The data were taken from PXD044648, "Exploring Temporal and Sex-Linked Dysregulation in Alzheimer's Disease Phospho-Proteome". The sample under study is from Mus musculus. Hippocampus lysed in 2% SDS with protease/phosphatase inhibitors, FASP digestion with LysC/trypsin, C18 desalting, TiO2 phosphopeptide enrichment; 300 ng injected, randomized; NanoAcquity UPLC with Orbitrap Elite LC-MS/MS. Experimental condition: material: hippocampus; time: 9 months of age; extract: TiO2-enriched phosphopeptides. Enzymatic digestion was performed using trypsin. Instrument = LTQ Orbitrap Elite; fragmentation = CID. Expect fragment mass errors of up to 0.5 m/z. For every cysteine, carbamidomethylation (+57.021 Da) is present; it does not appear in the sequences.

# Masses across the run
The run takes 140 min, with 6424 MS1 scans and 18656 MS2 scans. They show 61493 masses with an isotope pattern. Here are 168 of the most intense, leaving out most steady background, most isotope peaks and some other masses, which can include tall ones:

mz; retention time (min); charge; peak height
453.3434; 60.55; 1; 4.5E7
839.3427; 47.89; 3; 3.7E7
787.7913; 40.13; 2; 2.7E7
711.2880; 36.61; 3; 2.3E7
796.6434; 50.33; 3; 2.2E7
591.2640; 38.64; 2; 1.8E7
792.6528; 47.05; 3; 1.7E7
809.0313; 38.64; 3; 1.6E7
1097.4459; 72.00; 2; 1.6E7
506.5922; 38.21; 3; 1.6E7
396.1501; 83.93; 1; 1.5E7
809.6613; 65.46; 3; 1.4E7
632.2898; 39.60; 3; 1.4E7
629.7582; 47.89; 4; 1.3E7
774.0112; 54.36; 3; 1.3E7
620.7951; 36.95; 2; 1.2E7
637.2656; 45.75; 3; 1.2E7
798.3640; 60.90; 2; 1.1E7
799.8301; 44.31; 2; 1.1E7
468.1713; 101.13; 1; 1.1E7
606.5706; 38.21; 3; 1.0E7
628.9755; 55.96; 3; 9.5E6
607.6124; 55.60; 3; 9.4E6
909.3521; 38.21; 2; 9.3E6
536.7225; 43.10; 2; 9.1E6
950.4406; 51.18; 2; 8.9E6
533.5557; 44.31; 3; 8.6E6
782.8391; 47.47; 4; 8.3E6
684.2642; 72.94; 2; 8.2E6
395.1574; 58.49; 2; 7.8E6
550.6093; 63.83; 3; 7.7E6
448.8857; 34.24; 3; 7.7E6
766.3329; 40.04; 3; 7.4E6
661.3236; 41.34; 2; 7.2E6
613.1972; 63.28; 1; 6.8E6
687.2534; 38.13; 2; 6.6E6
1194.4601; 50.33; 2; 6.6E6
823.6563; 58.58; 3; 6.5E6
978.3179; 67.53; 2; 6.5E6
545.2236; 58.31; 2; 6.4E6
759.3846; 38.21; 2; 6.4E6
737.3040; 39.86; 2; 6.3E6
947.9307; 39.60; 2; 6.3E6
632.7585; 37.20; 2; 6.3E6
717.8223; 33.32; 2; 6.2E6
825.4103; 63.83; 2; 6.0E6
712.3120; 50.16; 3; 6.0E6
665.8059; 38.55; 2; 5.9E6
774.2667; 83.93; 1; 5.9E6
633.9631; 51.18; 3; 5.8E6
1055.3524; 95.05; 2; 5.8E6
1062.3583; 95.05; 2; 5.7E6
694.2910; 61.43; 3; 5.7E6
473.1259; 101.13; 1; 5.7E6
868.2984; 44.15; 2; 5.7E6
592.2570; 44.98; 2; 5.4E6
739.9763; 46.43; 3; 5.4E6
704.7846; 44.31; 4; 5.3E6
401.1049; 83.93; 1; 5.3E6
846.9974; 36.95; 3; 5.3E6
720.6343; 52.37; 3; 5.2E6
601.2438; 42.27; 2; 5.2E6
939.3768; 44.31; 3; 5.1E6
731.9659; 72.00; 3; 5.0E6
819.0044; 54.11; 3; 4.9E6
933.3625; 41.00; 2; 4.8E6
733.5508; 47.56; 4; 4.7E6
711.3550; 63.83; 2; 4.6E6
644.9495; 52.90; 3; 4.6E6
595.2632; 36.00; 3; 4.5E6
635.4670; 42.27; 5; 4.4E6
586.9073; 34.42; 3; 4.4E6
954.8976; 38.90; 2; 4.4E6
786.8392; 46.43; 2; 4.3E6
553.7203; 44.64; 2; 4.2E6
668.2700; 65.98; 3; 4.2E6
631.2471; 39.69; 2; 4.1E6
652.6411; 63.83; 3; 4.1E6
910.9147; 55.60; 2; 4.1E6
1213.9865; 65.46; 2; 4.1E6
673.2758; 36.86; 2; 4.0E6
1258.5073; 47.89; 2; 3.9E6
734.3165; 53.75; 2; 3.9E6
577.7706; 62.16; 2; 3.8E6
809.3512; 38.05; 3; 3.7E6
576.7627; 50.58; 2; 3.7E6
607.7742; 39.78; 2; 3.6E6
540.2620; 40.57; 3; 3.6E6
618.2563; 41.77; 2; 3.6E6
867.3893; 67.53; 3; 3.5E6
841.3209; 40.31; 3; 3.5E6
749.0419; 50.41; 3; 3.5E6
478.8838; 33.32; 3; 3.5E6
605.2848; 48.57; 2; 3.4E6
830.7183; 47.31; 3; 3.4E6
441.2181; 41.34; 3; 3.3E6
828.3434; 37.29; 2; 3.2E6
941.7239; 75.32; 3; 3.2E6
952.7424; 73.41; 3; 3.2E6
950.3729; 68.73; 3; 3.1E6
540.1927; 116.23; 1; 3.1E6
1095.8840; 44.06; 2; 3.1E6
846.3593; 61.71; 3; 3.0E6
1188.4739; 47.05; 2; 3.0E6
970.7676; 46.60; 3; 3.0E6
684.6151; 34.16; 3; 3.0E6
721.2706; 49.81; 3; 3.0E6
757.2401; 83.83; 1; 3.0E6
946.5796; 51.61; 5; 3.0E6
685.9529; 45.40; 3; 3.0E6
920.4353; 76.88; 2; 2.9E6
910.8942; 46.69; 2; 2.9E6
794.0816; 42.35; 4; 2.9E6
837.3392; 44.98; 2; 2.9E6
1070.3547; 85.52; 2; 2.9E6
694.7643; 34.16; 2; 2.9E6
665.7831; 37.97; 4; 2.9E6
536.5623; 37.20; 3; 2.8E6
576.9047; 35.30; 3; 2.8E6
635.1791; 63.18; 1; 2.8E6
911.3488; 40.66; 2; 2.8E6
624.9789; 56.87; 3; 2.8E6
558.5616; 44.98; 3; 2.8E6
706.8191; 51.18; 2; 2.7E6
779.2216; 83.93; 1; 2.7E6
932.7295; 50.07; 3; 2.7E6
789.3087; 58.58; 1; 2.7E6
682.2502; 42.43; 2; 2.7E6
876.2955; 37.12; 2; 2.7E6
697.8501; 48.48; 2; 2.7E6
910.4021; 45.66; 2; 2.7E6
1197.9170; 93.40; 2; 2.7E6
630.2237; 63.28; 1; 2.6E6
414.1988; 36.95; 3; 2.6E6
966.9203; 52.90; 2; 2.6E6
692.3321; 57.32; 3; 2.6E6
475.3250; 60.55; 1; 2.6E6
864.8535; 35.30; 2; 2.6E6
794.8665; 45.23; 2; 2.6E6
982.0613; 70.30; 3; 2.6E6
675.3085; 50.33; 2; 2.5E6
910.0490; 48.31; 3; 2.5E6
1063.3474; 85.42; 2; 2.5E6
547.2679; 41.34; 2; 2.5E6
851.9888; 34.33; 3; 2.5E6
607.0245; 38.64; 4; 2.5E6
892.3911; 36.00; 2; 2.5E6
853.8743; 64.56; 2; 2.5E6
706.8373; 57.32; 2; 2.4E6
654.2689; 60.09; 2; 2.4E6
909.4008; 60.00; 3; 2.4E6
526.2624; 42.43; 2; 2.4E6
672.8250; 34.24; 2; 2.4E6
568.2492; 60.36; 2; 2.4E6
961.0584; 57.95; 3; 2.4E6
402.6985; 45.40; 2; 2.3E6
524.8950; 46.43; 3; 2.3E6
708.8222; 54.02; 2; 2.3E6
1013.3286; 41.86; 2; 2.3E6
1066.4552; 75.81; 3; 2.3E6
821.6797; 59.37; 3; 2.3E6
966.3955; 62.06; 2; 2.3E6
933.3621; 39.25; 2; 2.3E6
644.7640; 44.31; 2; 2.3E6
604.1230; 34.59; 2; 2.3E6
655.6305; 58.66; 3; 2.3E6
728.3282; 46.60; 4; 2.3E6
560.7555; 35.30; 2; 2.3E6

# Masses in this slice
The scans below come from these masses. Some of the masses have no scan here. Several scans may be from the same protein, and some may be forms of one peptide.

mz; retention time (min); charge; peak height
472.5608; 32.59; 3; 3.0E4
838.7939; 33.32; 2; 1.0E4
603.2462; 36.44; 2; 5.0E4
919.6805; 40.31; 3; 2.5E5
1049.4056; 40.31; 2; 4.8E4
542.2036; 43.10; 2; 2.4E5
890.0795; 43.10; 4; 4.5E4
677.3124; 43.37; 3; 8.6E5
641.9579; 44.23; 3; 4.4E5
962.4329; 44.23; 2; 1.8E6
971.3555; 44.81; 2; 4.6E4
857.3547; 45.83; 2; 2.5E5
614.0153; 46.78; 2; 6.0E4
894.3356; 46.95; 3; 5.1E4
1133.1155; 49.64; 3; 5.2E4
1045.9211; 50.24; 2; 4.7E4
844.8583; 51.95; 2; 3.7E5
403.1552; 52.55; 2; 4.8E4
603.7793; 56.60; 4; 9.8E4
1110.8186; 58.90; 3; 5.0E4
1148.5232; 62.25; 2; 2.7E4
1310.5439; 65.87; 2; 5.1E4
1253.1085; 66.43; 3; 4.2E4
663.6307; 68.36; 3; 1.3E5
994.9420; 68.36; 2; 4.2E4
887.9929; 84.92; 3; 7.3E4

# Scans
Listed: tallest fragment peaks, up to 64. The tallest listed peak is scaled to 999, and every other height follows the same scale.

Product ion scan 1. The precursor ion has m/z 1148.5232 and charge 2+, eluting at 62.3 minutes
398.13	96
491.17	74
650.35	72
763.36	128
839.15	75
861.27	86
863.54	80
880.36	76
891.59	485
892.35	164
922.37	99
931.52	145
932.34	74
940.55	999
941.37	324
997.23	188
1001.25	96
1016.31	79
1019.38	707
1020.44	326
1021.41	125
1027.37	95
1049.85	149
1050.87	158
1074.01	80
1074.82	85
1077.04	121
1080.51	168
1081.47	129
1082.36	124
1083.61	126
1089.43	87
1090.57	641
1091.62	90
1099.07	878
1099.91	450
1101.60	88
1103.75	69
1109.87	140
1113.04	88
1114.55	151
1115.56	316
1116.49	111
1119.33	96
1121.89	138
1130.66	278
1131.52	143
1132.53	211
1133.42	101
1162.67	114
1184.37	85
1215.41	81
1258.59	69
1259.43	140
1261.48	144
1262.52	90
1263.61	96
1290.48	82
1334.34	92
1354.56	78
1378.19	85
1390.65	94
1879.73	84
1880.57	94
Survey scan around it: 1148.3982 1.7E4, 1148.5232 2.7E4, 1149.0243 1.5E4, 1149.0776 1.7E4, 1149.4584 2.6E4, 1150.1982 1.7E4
Fragment ions: b4-H2O (398.13), y17-H3PO4^2 or y16^2 (891.59), y9 (922.37), y17-H2O^2 (931.52), y17^2 (940.55), y18^2 (997.23), b9-H2O (1016.31), y10 (1019.38), y10 13C (1020.44), p-H3PO4^2 (1099.07), y11-H2O (1114.55), y11-NH3 (1115.56), y11-NH3 13C (1116.49), y11 (1132.53), y11 13C (1133.42), b11-H2O (1258.59), b11-NH3 (1259.43), y12 (1261.48), y12 13C (1262.52), y13 (1390.65), y17 (1879.73), y17 13C (1880.57)
Sequences that fit:
* QSSLPS(+79.97)PQEELPSSNATSVEK picked at isotope +1 (confidence 90%)
Protein: ubiquitinyl hydrolase 1 (Usp35, M0QWN7)

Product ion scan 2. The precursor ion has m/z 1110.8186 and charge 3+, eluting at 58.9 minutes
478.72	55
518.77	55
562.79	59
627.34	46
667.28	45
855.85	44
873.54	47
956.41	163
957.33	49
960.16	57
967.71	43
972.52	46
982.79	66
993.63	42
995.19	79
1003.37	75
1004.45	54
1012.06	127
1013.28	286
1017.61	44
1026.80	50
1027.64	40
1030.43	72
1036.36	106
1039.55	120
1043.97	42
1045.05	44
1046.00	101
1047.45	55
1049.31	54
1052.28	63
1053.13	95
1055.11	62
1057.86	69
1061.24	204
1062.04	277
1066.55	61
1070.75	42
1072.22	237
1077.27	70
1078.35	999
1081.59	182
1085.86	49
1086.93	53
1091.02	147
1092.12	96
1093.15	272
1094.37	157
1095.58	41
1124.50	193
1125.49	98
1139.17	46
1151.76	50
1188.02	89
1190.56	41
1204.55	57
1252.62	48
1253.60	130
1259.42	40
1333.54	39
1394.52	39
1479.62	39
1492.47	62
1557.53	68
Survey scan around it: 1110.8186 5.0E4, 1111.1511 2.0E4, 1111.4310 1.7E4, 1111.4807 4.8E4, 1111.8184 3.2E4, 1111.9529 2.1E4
Fragment ions: y9^2 (478.72), y9 (956.41), y9 13C (957.33), y19^2 (960.16), b21^2 (982.79), b22^2 (1039.55), b23-H3PO4^2 (1055.11), p-H3PO4^3 (1078.35), y11 (1124.50), y11 13C (1125.49), b25-H3PO4^2 (1139.17), y12 (1253.60), b15-H2O (1394.52), y30^2 (1479.62)
Sequences that fit:
* GEGESPPVN(+0.98)GTDEAAGAT(+79.97)GDAIEPAPPSQEAEAK (confidence 85%)
Protein: MARCKS-related protein (Marcksl1, P28667)

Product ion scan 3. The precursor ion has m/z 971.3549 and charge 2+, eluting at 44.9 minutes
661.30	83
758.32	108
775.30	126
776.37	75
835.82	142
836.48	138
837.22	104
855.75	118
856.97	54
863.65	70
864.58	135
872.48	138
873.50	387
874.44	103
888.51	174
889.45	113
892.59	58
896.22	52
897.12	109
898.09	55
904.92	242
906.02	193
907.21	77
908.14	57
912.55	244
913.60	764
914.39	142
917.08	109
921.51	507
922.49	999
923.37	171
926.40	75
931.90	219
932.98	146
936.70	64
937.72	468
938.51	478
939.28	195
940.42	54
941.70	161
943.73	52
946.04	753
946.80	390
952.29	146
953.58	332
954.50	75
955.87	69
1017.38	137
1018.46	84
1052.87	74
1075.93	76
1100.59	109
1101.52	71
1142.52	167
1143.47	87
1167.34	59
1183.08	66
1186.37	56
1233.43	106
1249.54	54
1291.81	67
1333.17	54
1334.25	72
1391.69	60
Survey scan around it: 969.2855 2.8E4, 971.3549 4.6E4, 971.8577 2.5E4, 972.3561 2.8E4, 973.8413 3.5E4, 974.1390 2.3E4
Fragment ions: y6 (661.30), y7-NH3 (758.32), y7 (775.30), y7 13C (776.37), y8 (888.51), y8 13C (889.45), p-H3PO4^2 (922.49), y9 (1017.38), y9 13C (1018.46), b10 (1167.34), y11 (1233.43)
Sequences that fit:
* S(+79.97)ASS(+79.97)DTSEELNSQDSPK (confidence 20%)
* S(+79.97)AS(+79.97)SDTSEELNSQDSPK (confidence 20%)
* SAS(+79.97)S(+79.97)DTSEELNSQDSPK (confidence 10%)
* S(+79.97)ASSDT(+79.97)SEELNSQDSPK (confidence 10%)
Protein: Na(+)/H(+) exchange regulatory cofactor NHE-RF1 (Nherf1, P70441), if the peptide is right

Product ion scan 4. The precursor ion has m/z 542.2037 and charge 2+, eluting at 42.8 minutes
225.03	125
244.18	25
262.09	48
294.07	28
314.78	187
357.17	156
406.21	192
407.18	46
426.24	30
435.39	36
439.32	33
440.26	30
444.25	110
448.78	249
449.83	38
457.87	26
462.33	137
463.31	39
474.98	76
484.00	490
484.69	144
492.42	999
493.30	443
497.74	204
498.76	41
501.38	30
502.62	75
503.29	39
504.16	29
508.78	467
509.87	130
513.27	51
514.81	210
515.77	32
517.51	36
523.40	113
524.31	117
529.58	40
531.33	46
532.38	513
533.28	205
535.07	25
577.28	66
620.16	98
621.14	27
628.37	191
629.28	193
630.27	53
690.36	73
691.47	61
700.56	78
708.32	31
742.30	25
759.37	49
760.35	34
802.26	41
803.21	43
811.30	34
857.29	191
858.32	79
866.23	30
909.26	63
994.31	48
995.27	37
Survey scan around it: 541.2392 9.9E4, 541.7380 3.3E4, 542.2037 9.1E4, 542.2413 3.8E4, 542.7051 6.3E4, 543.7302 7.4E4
Fragment ions: y2 (262.09), b4-H3PO4 or y3-H2O (357.17), y7-H3PO4^2 (406.21), y4-H2O (444.25), y4 (462.33), y4 13C (463.31), b5-H3PO4 (524.31), y5-H3PO4 (531.33), y5 (629.28), y5 13C (630.27), y6 (742.30), y7-H3PO4 (811.30)
Sequences that fit:
* SSS(+79.97)IS(+79.97)SIDK (confidence 80%)
* SSS(+79.97)ISS(+79.97)IDK (confidence 15%)
Protein: Syntaxin-binding protein 5-like (Stxbp5l, Q5DQR4)

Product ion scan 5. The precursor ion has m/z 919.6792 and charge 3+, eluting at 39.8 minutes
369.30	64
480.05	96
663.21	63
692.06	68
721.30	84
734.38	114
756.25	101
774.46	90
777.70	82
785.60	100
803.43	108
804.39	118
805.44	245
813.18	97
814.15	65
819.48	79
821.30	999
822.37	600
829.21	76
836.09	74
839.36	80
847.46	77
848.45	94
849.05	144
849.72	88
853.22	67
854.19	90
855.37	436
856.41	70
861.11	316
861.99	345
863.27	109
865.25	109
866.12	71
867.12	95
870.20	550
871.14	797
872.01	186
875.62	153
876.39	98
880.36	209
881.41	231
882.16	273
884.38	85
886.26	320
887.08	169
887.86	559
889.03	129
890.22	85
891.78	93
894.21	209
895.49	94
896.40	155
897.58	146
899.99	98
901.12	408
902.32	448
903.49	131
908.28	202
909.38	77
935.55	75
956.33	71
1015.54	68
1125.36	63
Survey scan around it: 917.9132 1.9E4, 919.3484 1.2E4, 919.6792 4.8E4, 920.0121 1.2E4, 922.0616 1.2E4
Fragment ions: b9-H2O (756.25), b9 (774.46), b18^2 (821.30), y16^2 (935.55)
Sequences that fit:
* GSGAGEDEAGGPEGDPEEEEDS(+79.97)QAETK (confidence 40%)
* GS(+79.97)GAGEDEAGGPEGDPEEEEDSQAETK (confidence 10%)
* GSGAGEDEAGGPEGDPEEEEDSQAET(+79.97)K (confidence 10%)
Protein: Transforming acidic coiled-coil-containing protein 1 (Tacc1, Q6Y685), if the peptide is right

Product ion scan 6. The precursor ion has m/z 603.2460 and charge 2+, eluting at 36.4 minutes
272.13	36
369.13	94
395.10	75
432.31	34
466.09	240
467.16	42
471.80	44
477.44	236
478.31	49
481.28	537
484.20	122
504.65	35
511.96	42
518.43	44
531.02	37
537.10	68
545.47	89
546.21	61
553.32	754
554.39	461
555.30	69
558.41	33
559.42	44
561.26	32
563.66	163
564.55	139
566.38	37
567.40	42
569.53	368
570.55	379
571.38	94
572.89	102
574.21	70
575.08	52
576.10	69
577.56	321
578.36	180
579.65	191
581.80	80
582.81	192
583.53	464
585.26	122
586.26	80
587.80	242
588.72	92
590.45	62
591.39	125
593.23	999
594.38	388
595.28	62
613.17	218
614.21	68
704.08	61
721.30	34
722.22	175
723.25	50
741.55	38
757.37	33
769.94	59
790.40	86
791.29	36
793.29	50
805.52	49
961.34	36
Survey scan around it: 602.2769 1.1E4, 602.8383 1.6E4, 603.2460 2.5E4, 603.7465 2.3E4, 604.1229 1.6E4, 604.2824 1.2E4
Fragment ions: y2 (272.13), b4-H2O (395.10), b5-H2O (466.09), b5-H2O 13C (467.16), y9^2 (481.28), b5 (484.20), y5-NH3 (576.10), a6 (585.26), y5 (593.23), b6 (613.17), b6 13C (614.21), y6 (722.22), y6 13C (723.25), y7 (793.29), y9 (961.34)
Sequences that fit:
* EDPAAEPGS(+79.97)PR (confidence 99%)
Protein: ubiquitinyl hydrolase 1 (Usp35, M0QWN7)

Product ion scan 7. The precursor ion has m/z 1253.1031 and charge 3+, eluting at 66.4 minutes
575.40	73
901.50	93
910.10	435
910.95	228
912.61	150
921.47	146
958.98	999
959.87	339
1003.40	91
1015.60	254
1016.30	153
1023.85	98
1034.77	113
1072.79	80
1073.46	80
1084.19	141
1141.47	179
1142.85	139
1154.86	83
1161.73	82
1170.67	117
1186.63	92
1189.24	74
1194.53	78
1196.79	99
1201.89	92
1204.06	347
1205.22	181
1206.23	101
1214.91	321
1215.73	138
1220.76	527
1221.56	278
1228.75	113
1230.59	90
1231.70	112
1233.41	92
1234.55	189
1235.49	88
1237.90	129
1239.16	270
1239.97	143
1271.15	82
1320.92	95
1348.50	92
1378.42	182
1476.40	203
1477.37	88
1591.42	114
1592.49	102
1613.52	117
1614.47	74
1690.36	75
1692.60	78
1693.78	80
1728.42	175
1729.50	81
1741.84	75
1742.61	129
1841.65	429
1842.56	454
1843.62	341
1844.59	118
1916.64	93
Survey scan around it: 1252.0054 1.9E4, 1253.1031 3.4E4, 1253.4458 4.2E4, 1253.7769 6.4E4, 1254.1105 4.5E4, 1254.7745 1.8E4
Fragment ions: y5-H3PO4 (575.40), b7 or y16^2 (910.10), b16^2 (921.47), y17^2 (958.98), y8 (1003.40), y18^2 (1015.60), y19-H3PO4^2 (1023.85), b18^2 (1034.77), y19^2 (1072.79), b19^2 (1084.19), b20^2 (1141.47), y32^3 (1204.06), p-H3PO4^3 (1220.76), y10 (1233.41), b24^2 (1320.92), y11 (1348.50), y13-H3PO4 or b25^2 (1378.42), y13 (1476.40), y13 13C (1477.37), y14 (1591.42), b14 (1613.52), b14 13C (1614.47), y15 (1690.36), b31-H3PO4^2 (1692.60), b15 (1728.42), b15 13C (1729.50), b31^2 (1741.84), b16 (1841.65), b16 13C (1842.56), y17 (1916.64)
Sequences that fit:
* FSEM(+15.99)M(+15.99)DHMGGDEDVDLPEVDGADDDSQDS(+79.97)DDEK (confidence 35%)
* FSEM(+15.99)M(+15.99)DHMGGDEDVDLPEVDGADDDS(+79.97)QDSDDEK (confidence 25%)
* FSEM(+15.99)MDHM(+15.99)GGDEDVDLPEVDGADDDSQDS(+79.97)DDEK (confidence 15%)
* FSEMM(+15.99)DHM(+15.99)GGDEDVDLPEVDGADDDSQDS(+79.97)DDEK (confidence 15%)
Protein: Prostaglandin E synthase 3 (Ptges3, Q9R0Q7)

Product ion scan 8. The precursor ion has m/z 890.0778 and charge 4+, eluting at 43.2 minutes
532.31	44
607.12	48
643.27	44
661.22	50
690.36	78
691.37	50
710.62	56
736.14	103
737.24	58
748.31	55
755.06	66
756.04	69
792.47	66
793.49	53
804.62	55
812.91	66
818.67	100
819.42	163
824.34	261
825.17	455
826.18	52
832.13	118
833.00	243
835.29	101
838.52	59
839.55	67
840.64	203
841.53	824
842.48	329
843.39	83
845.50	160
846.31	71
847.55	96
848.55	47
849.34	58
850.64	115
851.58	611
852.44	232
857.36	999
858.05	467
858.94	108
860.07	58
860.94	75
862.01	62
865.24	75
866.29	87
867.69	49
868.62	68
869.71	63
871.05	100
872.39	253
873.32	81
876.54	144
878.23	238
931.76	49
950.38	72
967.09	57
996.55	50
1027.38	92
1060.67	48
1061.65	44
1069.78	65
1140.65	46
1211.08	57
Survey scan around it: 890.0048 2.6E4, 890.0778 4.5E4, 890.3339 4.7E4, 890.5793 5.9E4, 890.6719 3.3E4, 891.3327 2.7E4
Fragment ions: y5 (532.31), b8-H2O (643.27), y7 (690.36), b9 (748.31), y8 (819.42), b10 (835.29)
Sequences that fit:
* EGGGDSSASSPTEEEQEQGEM(+15.99)SACS(+79.97)DEGTAQEGK (confidence 50%)
* EGGGDSSASSPTEEEQEQGEM(+15.99)S(+79.97)ACSDEGTAQEGK (confidence 30%)
* EGGGDSSASS(+79.97)PTEEEQEQGEM(+15.99)SACSDEGTAQEGK (confidence 5%)
Protein: MARCKS-related protein (Marcksl1, P28667)

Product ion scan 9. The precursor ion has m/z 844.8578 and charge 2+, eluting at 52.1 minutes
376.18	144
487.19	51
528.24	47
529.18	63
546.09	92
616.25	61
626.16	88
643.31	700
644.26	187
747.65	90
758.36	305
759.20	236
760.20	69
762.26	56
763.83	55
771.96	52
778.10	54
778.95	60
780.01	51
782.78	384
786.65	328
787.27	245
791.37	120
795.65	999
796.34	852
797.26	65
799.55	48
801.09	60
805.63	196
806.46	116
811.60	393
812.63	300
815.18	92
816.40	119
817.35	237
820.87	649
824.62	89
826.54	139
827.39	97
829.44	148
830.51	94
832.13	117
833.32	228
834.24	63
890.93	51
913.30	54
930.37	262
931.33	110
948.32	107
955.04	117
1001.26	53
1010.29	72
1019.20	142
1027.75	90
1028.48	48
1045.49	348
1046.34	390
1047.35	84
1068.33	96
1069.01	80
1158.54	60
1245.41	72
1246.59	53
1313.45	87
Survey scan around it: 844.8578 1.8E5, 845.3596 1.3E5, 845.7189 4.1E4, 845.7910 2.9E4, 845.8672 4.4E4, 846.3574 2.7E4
Fragment ions: y4 (376.18), y6-H2O (528.24), y6-NH3 (529.18), a5 (616.25), b5-H2O (626.16), y7 (643.31), y8 (758.36), b6 (759.20), b6 13C (760.20), b7-H3PO4 (762.26), p-H3PO4^2 (795.65), y9 (829.44), y9 13C (830.51), b8-H3PO4 (833.32), b8-H3PO4 13C (834.24), b8-H2O (913.30), y10 (930.37), b8 (931.33), b9-H3PO4 (948.32), y11-NH3 (1028.48), y11 (1045.49), b9 (1046.34), b9 13C (1047.35), y12 (1158.54), b12 (1313.45)
Sequences that fit:
* M(+15.99)S(+79.97)ESLDTADPAVTGAK (confidence 85%)
* M(+15.99)SES(+79.97)LDTADPAVTGAK (confidence 10%)
Protein: Ras-related protein Rab-3A (Rab3a, P63011)

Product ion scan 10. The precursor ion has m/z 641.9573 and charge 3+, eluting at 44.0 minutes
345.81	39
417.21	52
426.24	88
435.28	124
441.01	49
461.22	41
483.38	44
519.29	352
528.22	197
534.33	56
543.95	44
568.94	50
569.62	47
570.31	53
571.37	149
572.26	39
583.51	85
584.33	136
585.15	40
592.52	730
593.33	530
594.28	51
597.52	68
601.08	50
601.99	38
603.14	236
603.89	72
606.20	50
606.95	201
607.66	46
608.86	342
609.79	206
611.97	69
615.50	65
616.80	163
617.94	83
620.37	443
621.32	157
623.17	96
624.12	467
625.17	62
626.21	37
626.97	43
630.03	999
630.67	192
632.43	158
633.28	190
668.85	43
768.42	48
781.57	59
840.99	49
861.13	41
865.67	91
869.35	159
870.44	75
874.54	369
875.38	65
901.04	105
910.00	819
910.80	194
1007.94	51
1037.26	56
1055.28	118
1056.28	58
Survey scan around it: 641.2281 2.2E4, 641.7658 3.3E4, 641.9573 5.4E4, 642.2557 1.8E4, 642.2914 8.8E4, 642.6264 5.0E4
Fragment ions: b9-H2O^2 (426.24), b9^2 (435.28), b11^2 (534.33), b12-H3PO4^2 (568.94), b6 (570.31), b8 (768.42), b18-H3PO4^2 (861.13), b9 (869.35), b9 13C (870.44), b17^2 (874.54), b18-H2O^2 (901.04), b18^2 (910.00), y10 (1055.28), y10 13C (1056.28)
Sequences that fit:
* KPASVSPTTPTS(+79.97)PTEGEAS (confidence 85%)
* KPASVSPTTPT(+79.97)SPTEGEAS (confidence 10%)
Protein: Cytoplasmic dynein 1 light intermediate chain 1 (Dync1li1, Q8R1Q8)

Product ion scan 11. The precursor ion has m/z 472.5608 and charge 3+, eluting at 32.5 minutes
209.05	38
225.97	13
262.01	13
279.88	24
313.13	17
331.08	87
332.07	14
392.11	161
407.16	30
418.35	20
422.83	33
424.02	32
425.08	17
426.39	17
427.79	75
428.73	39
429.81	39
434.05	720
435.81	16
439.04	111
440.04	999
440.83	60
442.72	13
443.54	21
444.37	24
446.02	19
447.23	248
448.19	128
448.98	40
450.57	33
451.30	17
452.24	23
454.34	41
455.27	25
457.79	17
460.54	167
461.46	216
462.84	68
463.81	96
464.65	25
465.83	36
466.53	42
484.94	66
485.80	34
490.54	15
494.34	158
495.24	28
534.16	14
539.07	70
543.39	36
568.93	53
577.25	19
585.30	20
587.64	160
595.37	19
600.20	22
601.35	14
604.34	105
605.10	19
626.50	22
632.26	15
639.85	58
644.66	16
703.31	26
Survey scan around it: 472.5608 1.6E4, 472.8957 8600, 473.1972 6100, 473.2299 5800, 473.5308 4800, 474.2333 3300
Fragment ions: b2 (209.05), y3 (331.08), y4 (418.35), p-H3PO4^3 (440.04), y9^2 (484.94), b11-H3PO4^2 (494.34), y11^2 (568.93), y12^2 (604.34), y13^2 (639.85), b8 (703.31)
Sequences that fit:
* HAAPAPSAKS(+79.97)SPSK (confidence 55%)
* HAAPAPSAKSS(+79.97)PSK (confidence 35%)
* HAAPAPS(+79.97)AKSSPSK (confidence 5%)
Protein: Dihydropyrimidinase-related protein 1 (Crmp1, P97427)

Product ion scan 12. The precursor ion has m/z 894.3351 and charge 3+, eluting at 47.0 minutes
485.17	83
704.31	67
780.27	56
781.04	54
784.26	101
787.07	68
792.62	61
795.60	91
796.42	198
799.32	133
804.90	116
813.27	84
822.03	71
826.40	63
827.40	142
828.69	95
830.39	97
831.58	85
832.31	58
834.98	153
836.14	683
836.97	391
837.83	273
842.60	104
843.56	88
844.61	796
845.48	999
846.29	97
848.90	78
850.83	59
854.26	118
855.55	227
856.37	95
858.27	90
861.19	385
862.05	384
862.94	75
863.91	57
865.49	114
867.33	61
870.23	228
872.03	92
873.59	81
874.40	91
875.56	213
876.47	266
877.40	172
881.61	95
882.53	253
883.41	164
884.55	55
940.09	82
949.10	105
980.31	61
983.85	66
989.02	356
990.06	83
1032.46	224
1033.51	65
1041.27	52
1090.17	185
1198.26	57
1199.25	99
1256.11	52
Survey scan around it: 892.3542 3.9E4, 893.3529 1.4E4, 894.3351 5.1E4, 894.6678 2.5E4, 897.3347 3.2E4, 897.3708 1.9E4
Fragment ions: b5-NH3 (485.17), b8-NH3 (784.26), b16-H2O^2 or y22^3 (799.32), y7-NH3 (854.26), p-H3PO4^3 (861.19), b19-H3PO4^2 or y18-H3PO4^2 (940.09), y18^2 or b19^2 (989.02), y19^2 (1032.46), y20^2 (1090.17)
Sequences that fit:
* GLNGCDSPDPDADDSVGHS(+79.97)PESEDK picked at isotope +1 (confidence 30%)
* GLN(+0.98)GCDSPDPDADDSVGHSPES(+79.97)EDK (confidence 15%)
* GLNGCDSPDPDADDSVGHSPES(+79.97)EDK picked at isotope +1 (confidence 15%)
* GLNGCDSPDPDADDS(+79.97)VGHSPESEDK picked at isotope +1 (confidence 10%)
Protein: Myocyte-specific enhancer factor 2C (Mef2c, Q8CFN5), if the peptide is right

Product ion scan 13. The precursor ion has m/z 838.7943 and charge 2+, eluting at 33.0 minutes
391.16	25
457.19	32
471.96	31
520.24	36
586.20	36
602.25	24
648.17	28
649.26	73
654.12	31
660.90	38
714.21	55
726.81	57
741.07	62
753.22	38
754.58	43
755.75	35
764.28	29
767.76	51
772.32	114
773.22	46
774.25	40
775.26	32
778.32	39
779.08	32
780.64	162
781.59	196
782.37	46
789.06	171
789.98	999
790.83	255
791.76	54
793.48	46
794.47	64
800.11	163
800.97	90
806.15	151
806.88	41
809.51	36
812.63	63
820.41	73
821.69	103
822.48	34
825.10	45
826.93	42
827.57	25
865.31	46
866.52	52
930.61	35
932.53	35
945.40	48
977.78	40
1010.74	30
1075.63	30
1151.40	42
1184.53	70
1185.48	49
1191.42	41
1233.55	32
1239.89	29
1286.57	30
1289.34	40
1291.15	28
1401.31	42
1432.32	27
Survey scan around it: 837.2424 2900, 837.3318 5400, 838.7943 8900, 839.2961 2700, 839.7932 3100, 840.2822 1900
Fragment ions: y3 (391.16), b6-H3PO4 (457.19), y4 (520.24), b7-H3PO4 (586.20), y5 (649.26), b8-H3PO4 (714.21), y6 (778.32), y13^2 (781.59), p-H3PO4^2 (789.98), y7 (865.31), y10-H3PO4 (1191.42), b12 (1286.57), y10 (1289.34), b14-H3PO4 (1432.32)
Sequences that fit:
* GGGSES(+79.97)EQSEEEDEK (confidence 90%)
* GGGSESEQS(+79.97)EEEDEK (confidence 10%)
Protein: AP-3 complex subunit beta-2 (Ap3b2, Q9JME5)

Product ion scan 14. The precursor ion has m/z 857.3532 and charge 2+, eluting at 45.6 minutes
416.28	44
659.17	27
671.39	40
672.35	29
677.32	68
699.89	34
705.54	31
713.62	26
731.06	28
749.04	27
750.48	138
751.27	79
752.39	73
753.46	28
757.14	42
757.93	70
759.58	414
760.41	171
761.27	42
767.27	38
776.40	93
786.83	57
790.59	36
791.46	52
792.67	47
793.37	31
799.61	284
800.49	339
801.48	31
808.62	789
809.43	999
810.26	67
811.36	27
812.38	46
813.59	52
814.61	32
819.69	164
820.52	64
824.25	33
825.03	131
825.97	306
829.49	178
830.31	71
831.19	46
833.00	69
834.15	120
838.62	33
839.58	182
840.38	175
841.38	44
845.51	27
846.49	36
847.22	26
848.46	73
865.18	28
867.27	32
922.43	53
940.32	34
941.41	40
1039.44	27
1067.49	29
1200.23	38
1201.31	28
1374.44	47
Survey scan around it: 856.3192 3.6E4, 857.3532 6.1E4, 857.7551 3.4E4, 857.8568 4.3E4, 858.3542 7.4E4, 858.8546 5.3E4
Fragment ions: p-H3PO4^2 (808.62), b9-H2O (829.49), y7 (867.27), y9 (1067.49)
Sequences that fit:
* SLSGSTNTVS(+79.97)S(+79.97)EGVTK (confidence 30%)
* SLSGSTNTVS(+79.97)SEGVT(+79.97)K (confidence 20%)
* SLSGSTNTVSS(+79.97)EGVT(+79.97)K (confidence 15%)
Protein: Syntaxin-binding protein 5-like (Stxbp5l, Q5DQR4), if the peptide is right

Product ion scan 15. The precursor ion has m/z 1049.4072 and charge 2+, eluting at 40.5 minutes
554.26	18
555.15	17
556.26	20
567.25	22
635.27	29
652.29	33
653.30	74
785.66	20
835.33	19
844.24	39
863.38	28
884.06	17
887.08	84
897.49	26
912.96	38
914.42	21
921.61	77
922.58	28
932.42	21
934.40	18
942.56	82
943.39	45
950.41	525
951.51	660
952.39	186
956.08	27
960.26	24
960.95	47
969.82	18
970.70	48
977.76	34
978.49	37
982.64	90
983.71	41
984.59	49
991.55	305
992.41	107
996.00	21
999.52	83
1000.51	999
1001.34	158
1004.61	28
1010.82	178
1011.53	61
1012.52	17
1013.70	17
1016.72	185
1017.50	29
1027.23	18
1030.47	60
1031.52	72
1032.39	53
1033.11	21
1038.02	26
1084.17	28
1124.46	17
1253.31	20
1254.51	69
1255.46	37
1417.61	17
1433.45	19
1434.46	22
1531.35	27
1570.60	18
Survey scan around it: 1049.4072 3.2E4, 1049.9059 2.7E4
Fragment ions: y4 (567.25), y15^2 (887.08), y7 (897.49), y16-H3PO4^2 (921.61), p-H3PO4^2 (1000.51), y8 (1011.53), y8 13C (1012.52), b14-H3PO4 (1433.45), b14 (1531.35)
Sequences that fit:
* SAS(+79.97)SDTSEELNSQDS(+79.97)PKR (confidence 55%)
* S(+79.97)ASSDTSEELNSQDS(+79.97)PKR (confidence 20%)
* SASS(+79.97)DTSEELNSQDS(+79.97)PKR (confidence 10%)
Protein: Na(+)/H(+) exchange regulatory cofactor NHE-RF1 (Nherf1, P70441)

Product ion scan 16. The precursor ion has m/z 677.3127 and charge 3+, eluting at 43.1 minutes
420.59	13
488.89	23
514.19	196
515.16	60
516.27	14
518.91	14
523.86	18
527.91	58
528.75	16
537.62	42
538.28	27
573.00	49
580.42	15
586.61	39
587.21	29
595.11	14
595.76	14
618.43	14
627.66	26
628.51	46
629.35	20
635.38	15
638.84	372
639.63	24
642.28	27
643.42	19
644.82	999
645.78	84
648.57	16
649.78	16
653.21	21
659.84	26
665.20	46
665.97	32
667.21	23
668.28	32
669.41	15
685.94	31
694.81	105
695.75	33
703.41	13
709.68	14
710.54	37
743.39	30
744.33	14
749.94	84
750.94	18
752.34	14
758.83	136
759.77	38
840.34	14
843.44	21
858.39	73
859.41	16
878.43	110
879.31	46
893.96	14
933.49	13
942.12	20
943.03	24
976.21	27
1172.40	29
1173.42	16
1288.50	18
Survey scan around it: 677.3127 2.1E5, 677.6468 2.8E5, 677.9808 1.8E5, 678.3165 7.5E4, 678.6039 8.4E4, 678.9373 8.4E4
Fragment ions: y5 (514.19), y5 13C (515.16), y10^2 (527.91), y6 (642.28), p-H3PO4^3 (644.82), b14-H2O^2 (685.94), b14^2 or y13-H2O^2 (694.81), y7 (743.39), y7 13C (744.33), b15-H2O^2 (749.94), b15^2 or b16-H3PO4^2 (758.83), y8 (858.39), y8 13C (859.41), b18^2 or b10-H3PO4 (878.43), b10 (976.21), b12 (1172.40), b12 13C (1173.42)
Sequences that fit:
* TPGPPSSQGS(+79.97)PVDTQPAAQK (confidence 60%)
* T(+79.97)PGPPSSQGSPVDTQPAAQK (confidence 20%)
Protein: Synaptojanin-1 (Synj1, Q8CHC4)

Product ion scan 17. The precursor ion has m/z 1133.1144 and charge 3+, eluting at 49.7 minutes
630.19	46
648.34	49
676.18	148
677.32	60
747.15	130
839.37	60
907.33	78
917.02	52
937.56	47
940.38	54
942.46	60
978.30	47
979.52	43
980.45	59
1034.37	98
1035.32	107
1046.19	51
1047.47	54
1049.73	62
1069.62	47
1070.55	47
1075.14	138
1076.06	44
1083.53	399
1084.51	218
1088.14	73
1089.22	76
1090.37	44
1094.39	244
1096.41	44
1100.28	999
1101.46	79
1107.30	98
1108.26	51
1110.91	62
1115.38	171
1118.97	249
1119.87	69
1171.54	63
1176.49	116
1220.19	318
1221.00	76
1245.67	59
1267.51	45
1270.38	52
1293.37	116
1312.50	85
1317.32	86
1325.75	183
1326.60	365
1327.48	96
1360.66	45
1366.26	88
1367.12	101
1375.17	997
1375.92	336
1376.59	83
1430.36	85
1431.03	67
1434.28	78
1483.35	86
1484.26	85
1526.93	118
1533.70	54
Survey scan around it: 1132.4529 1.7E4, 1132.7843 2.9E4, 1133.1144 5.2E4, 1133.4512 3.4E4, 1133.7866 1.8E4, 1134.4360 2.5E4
Fragment ions: b7-H2O (630.19), y6 (676.18), y6 13C (677.32), y7 (747.15), y16^2 (839.37), y8 (907.33), y9 (978.30), y18^2 (980.45), b22-H3PO4^2 (1096.41), p-H3PO4^3 (1100.28), y10 (1107.30), y10 13C (1108.26), y20^2 (1118.97), y21^2 (1176.49), y22^2 (1220.19), y12 (1293.37), b26-H3PO4^2 (1312.50), b25^2 or y25-H3PO4^2 (1325.75), y24^2 (1326.60), b27-H3PO4^2 (1360.66), y25^2 (1375.17), y27^2 (1483.35), y28^2 (1526.93)
Sequences that fit:
* EGASSSEPNVSDYNS(+79.97)DNAAKADEACAPDTESK picked at isotope +1 (confidence 75%)
* EGASSSEPNVSDY(+79.97)NSDNAAKADEACAPDTESK picked at isotope +1 (confidence 15%)
Protein: Diacylglycerol kinase gamma (Dgkg, Q91WG7)

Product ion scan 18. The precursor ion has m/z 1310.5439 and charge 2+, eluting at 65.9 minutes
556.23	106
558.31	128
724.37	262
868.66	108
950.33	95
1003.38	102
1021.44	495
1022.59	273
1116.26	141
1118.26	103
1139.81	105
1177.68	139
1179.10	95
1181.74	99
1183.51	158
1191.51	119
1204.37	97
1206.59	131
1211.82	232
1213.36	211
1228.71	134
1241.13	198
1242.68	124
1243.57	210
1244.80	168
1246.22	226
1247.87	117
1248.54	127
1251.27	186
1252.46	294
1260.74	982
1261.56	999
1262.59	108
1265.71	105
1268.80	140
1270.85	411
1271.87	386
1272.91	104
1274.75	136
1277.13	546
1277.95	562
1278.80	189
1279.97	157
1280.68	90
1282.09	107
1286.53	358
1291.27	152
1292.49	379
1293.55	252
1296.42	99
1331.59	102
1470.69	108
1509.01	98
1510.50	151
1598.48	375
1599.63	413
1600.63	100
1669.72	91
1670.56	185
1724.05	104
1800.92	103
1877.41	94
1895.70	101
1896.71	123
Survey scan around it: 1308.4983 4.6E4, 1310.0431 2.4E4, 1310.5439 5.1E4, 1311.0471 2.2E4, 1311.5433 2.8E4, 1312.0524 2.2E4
Fragment ions: b5 (556.23), y7 (558.31), b7 (724.37), b9 (950.33), b10-H2O (1003.38), b10 (1021.44), b10 13C (1022.59), b11 (1118.26), y12 (1191.51), p-H3PO4^2 (1260.74), y15 (1598.48), y15 13C (1599.63), y16 (1669.72), y18 (1895.70), y18 13C (1896.71)
Sequences that fit:
* LSPEEPAPEAPET(+79.97)PET(+79.97)PEAPGGSAV picked at isotope +1 (confidence 55%)
* LSPEEPAPEAPETPET(+79.97)PEAPGGS(+79.97)AV picked at isotope +1 (confidence 10%)
Protein: TSC22 domain family protein 3 (Tsc22d3, Q9Z2S7), if the peptide is right

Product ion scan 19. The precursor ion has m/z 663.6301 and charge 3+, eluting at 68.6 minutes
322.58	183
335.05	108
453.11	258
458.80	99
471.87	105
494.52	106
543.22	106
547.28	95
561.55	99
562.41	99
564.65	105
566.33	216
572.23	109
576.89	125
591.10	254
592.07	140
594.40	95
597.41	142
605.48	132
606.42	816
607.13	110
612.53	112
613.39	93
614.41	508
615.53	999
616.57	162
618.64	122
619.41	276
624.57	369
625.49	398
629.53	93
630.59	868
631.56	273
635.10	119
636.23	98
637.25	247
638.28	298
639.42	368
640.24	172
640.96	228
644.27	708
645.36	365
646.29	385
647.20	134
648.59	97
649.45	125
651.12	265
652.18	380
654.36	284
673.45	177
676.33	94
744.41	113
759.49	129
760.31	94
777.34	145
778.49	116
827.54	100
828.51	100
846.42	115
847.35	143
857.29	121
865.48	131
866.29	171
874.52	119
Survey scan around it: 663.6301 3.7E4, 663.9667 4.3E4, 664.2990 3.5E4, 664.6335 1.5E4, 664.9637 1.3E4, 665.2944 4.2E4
Fragment ions: y2 (335.05), y4 (547.28), y9^2 (562.41), b9^2 (572.23), b10^2 (615.53), b11-H3PO4^2 (624.57), p-H3PO4^3 (630.59), b5 (638.28), y5 (644.27), y5 13C (645.36), b11^2 (673.45), y11^2 (676.33), y6 (759.49), y7 (846.42), b7 (866.29)
Sequences that fit:
* NKS(+79.97)EVDLYNSDPLVCR (confidence 95%)
Protein: Monoglyceride lipase (Mgll, O35678)

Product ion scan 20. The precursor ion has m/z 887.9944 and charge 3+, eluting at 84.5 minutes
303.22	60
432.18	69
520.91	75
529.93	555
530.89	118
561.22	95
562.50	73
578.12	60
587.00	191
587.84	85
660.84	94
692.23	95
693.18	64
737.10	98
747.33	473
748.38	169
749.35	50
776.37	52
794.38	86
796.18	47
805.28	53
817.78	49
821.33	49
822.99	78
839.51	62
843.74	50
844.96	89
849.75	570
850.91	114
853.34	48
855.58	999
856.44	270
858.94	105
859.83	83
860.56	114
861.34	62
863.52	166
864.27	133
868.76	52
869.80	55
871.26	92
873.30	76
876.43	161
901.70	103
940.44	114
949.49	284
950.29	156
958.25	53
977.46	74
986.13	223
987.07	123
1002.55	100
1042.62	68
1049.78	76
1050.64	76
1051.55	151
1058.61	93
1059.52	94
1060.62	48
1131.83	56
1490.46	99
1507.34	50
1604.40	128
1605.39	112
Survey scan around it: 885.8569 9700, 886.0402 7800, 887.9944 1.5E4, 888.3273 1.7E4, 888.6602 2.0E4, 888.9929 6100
Fragment ions: y2 (303.22), y3 (432.18), y8^2 (529.93), y4 (561.22), y9^2 (587.00), b6 (692.23), y5 (747.33), y5 13C (748.38), y13-H3PO4^2 (796.18), y13^2 (844.96), p-H3PO4^3 (855.58), y6 (860.56), b8-H3PO4 (876.43), b15^2 (901.70), b16-H2O^2 (949.49), b16^2 (958.25), y15^2 (986.13), b17-H3PO4^2 (1002.55), y16^2 (1049.78), b17^2 (1051.55), y8 (1058.61), b12 (1490.46), b13 (1604.40), b13 13C (1605.39)
Sequences that fit:
* GDEDFQS(+79.97)DS(+79.97)DSFNPTLWEEQR (confidence 55%)
* GDEDFQS(+79.97)DSDS(+79.97)FNPTLWEEQR (confidence 35%)
* GDEDFQSDS(+79.97)DS(+79.97)FNPTLWEEQR (confidence 5%)
Protein: Leucine-rich repeat-containing protein 7 (Lrrc7, Q80TE7)

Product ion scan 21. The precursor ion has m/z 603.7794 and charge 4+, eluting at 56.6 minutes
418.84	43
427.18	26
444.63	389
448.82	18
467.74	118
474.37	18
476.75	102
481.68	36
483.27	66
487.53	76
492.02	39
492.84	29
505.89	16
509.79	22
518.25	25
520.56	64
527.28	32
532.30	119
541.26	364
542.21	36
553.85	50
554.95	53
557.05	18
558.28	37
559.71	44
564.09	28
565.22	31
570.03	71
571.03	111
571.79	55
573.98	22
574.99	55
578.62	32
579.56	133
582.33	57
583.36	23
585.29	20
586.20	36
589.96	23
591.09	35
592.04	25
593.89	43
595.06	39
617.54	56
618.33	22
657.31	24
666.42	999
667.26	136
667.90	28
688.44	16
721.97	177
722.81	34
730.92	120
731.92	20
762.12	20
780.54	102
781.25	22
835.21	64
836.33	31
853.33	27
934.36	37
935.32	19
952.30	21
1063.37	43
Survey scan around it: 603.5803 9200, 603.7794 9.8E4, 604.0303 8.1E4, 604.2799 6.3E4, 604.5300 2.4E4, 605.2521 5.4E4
Fragment ions: y12^3 (444.63), b8-H2O^2 (467.74), b8^2 (476.75), y5 (527.28), b9-H2O^2 (532.30), b9^2 or b10-H3PO4^2 (541.26), p-H3PO4^4 (579.56), y12^2 (666.42), y13-H2O^2 (721.97), y13^2 (730.92), y7 or y14^2 (780.54), b7 (853.33), b8 (952.30)
Sequences that fit:
* ESS(+79.97)REALVEPASES(+79.97)PRPALAR (confidence 45%)
* ES(+79.97)SREALVEPASES(+79.97)PRPALAR (confidence 45%)
Protein: Na(+)/H(+) exchange regulatory cofactor NHE-RF1 (Nherf1, P70441)

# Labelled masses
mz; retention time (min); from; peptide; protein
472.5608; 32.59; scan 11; HAAPAPSAKS(+79.97)SPSK (site uncertain); Crmp1
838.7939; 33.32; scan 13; GGGSES(+79.97)EQSEEEDEK (site uncertain); Ap3b2
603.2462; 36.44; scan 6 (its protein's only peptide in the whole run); EDPAAEPGS(+79.97)PR; Usp35 (rests on one peptide)
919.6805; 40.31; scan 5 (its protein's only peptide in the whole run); GSGAGEDEAGGPEGDPEEEEDS(+79.97)QAETK (only a guess); Tacc1, if the peptide is right (rests on one peptide)
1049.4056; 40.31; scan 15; SAS(+79.97)SDTSEELNSQDS(+79.97)PKR (site uncertain); Nherf1
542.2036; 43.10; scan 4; SSS(+79.97)IS(+79.97)SIDK (site uncertain); Stxbp5l
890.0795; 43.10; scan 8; EGGGDSSASSPTEEEQEQGEM(+15.99)SACS(+79.97)DEGTAQEGK (site uncertain); Marcksl1
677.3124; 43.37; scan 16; TPGPPSSQGS(+79.97)PVDTQPAAQK (site uncertain); Synj1
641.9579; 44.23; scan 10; KPASVSPTTPTS(+79.97)PTEGEAS (site uncertain); Dync1li1
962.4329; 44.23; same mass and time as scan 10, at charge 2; KPASVSPTTPTS(+79.97)PTEGEAS (site uncertain); Dync1li1
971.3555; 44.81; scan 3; S(+79.97)ASS(+79.97)DTSEELNSQDSPK (only a guess); Nherf1, if the peptide is right
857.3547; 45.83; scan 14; SLSGSTNTVS(+79.97)S(+79.97)EGVTK (only a guess); Stxbp5l, if the peptide is right
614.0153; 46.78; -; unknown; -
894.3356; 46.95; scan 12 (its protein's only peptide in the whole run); GLNGCDSPDPDADDSVGHS(+79.97)PESEDK picked at isotope +1 (only a guess); Mef2c, if the peptide is right (rests on one peptide)
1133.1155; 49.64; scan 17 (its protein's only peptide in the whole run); EGASSSEPNVSDYNS(+79.97)DNAAKADEACAPDTESK picked at isotope +1 (site uncertain); Dgkg (rests on one peptide)
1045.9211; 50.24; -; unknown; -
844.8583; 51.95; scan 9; M(+15.99)S(+79.97)ESLDTADPAVTGAK (site uncertain); Rab3a
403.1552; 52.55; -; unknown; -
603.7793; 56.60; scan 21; ESS(+79.97)REALVEPASES(+79.97)PRPALAR (site uncertain); Nherf1
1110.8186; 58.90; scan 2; GEGESPPVN(+0.98)GTDEAAGAT(+79.97)GDAIEPAPPSQEAEAK; Marcksl1
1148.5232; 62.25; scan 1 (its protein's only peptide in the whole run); QSSLPS(+79.97)PQEELPSSNATSVEK picked at isotope +1; Usp35 (rests on one peptide)
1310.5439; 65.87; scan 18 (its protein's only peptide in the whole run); LSPEEPAPEAPET(+79.97)PET(+79.97)PEAPGGSAV picked at isotope +1 (uncertain); Tsc22d3, if the peptide is right (rests on one peptide)
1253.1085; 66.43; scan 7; FSEM(+15.99)M(+15.99)DHMGGDEDVDLPEVDGADDDSQDS(+79.97)DDEK (site uncertain); Ptges3
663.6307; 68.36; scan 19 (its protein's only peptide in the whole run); NKS(+79.97)EVDLYNSDPLVCR; Mgll (rests on one peptide)
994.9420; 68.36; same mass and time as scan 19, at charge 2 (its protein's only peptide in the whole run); NKS(+79.97)EVDLYNSDPLVCR; Mgll (rests on one peptide)
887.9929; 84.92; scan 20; GDEDFQS(+79.97)DS(+79.97)DSFNPTLWEEQR (site uncertain); Lrrc7

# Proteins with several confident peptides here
- Scans 1 and 6: 2 peptides of ubiquitinyl hydrolase 1 (Usp35, M0QWN7). These scans cover residues 548-568 and 921-931 of its 1009 residues.
- Scans 2 and 8: 2 peptides of MARCKS-related protein (Marcksl1, P28667). These scans cover residues 44-77 and 111-144 of its 200 residues.
- Scans 15 and 21: 2 peptides of Na(+)/H(+) exchange regulatory cofactor NHE-RF1 (Nherf1, P70441). These scans cover residues 262-300 of its 355 residues. Scan 3 may belong here too.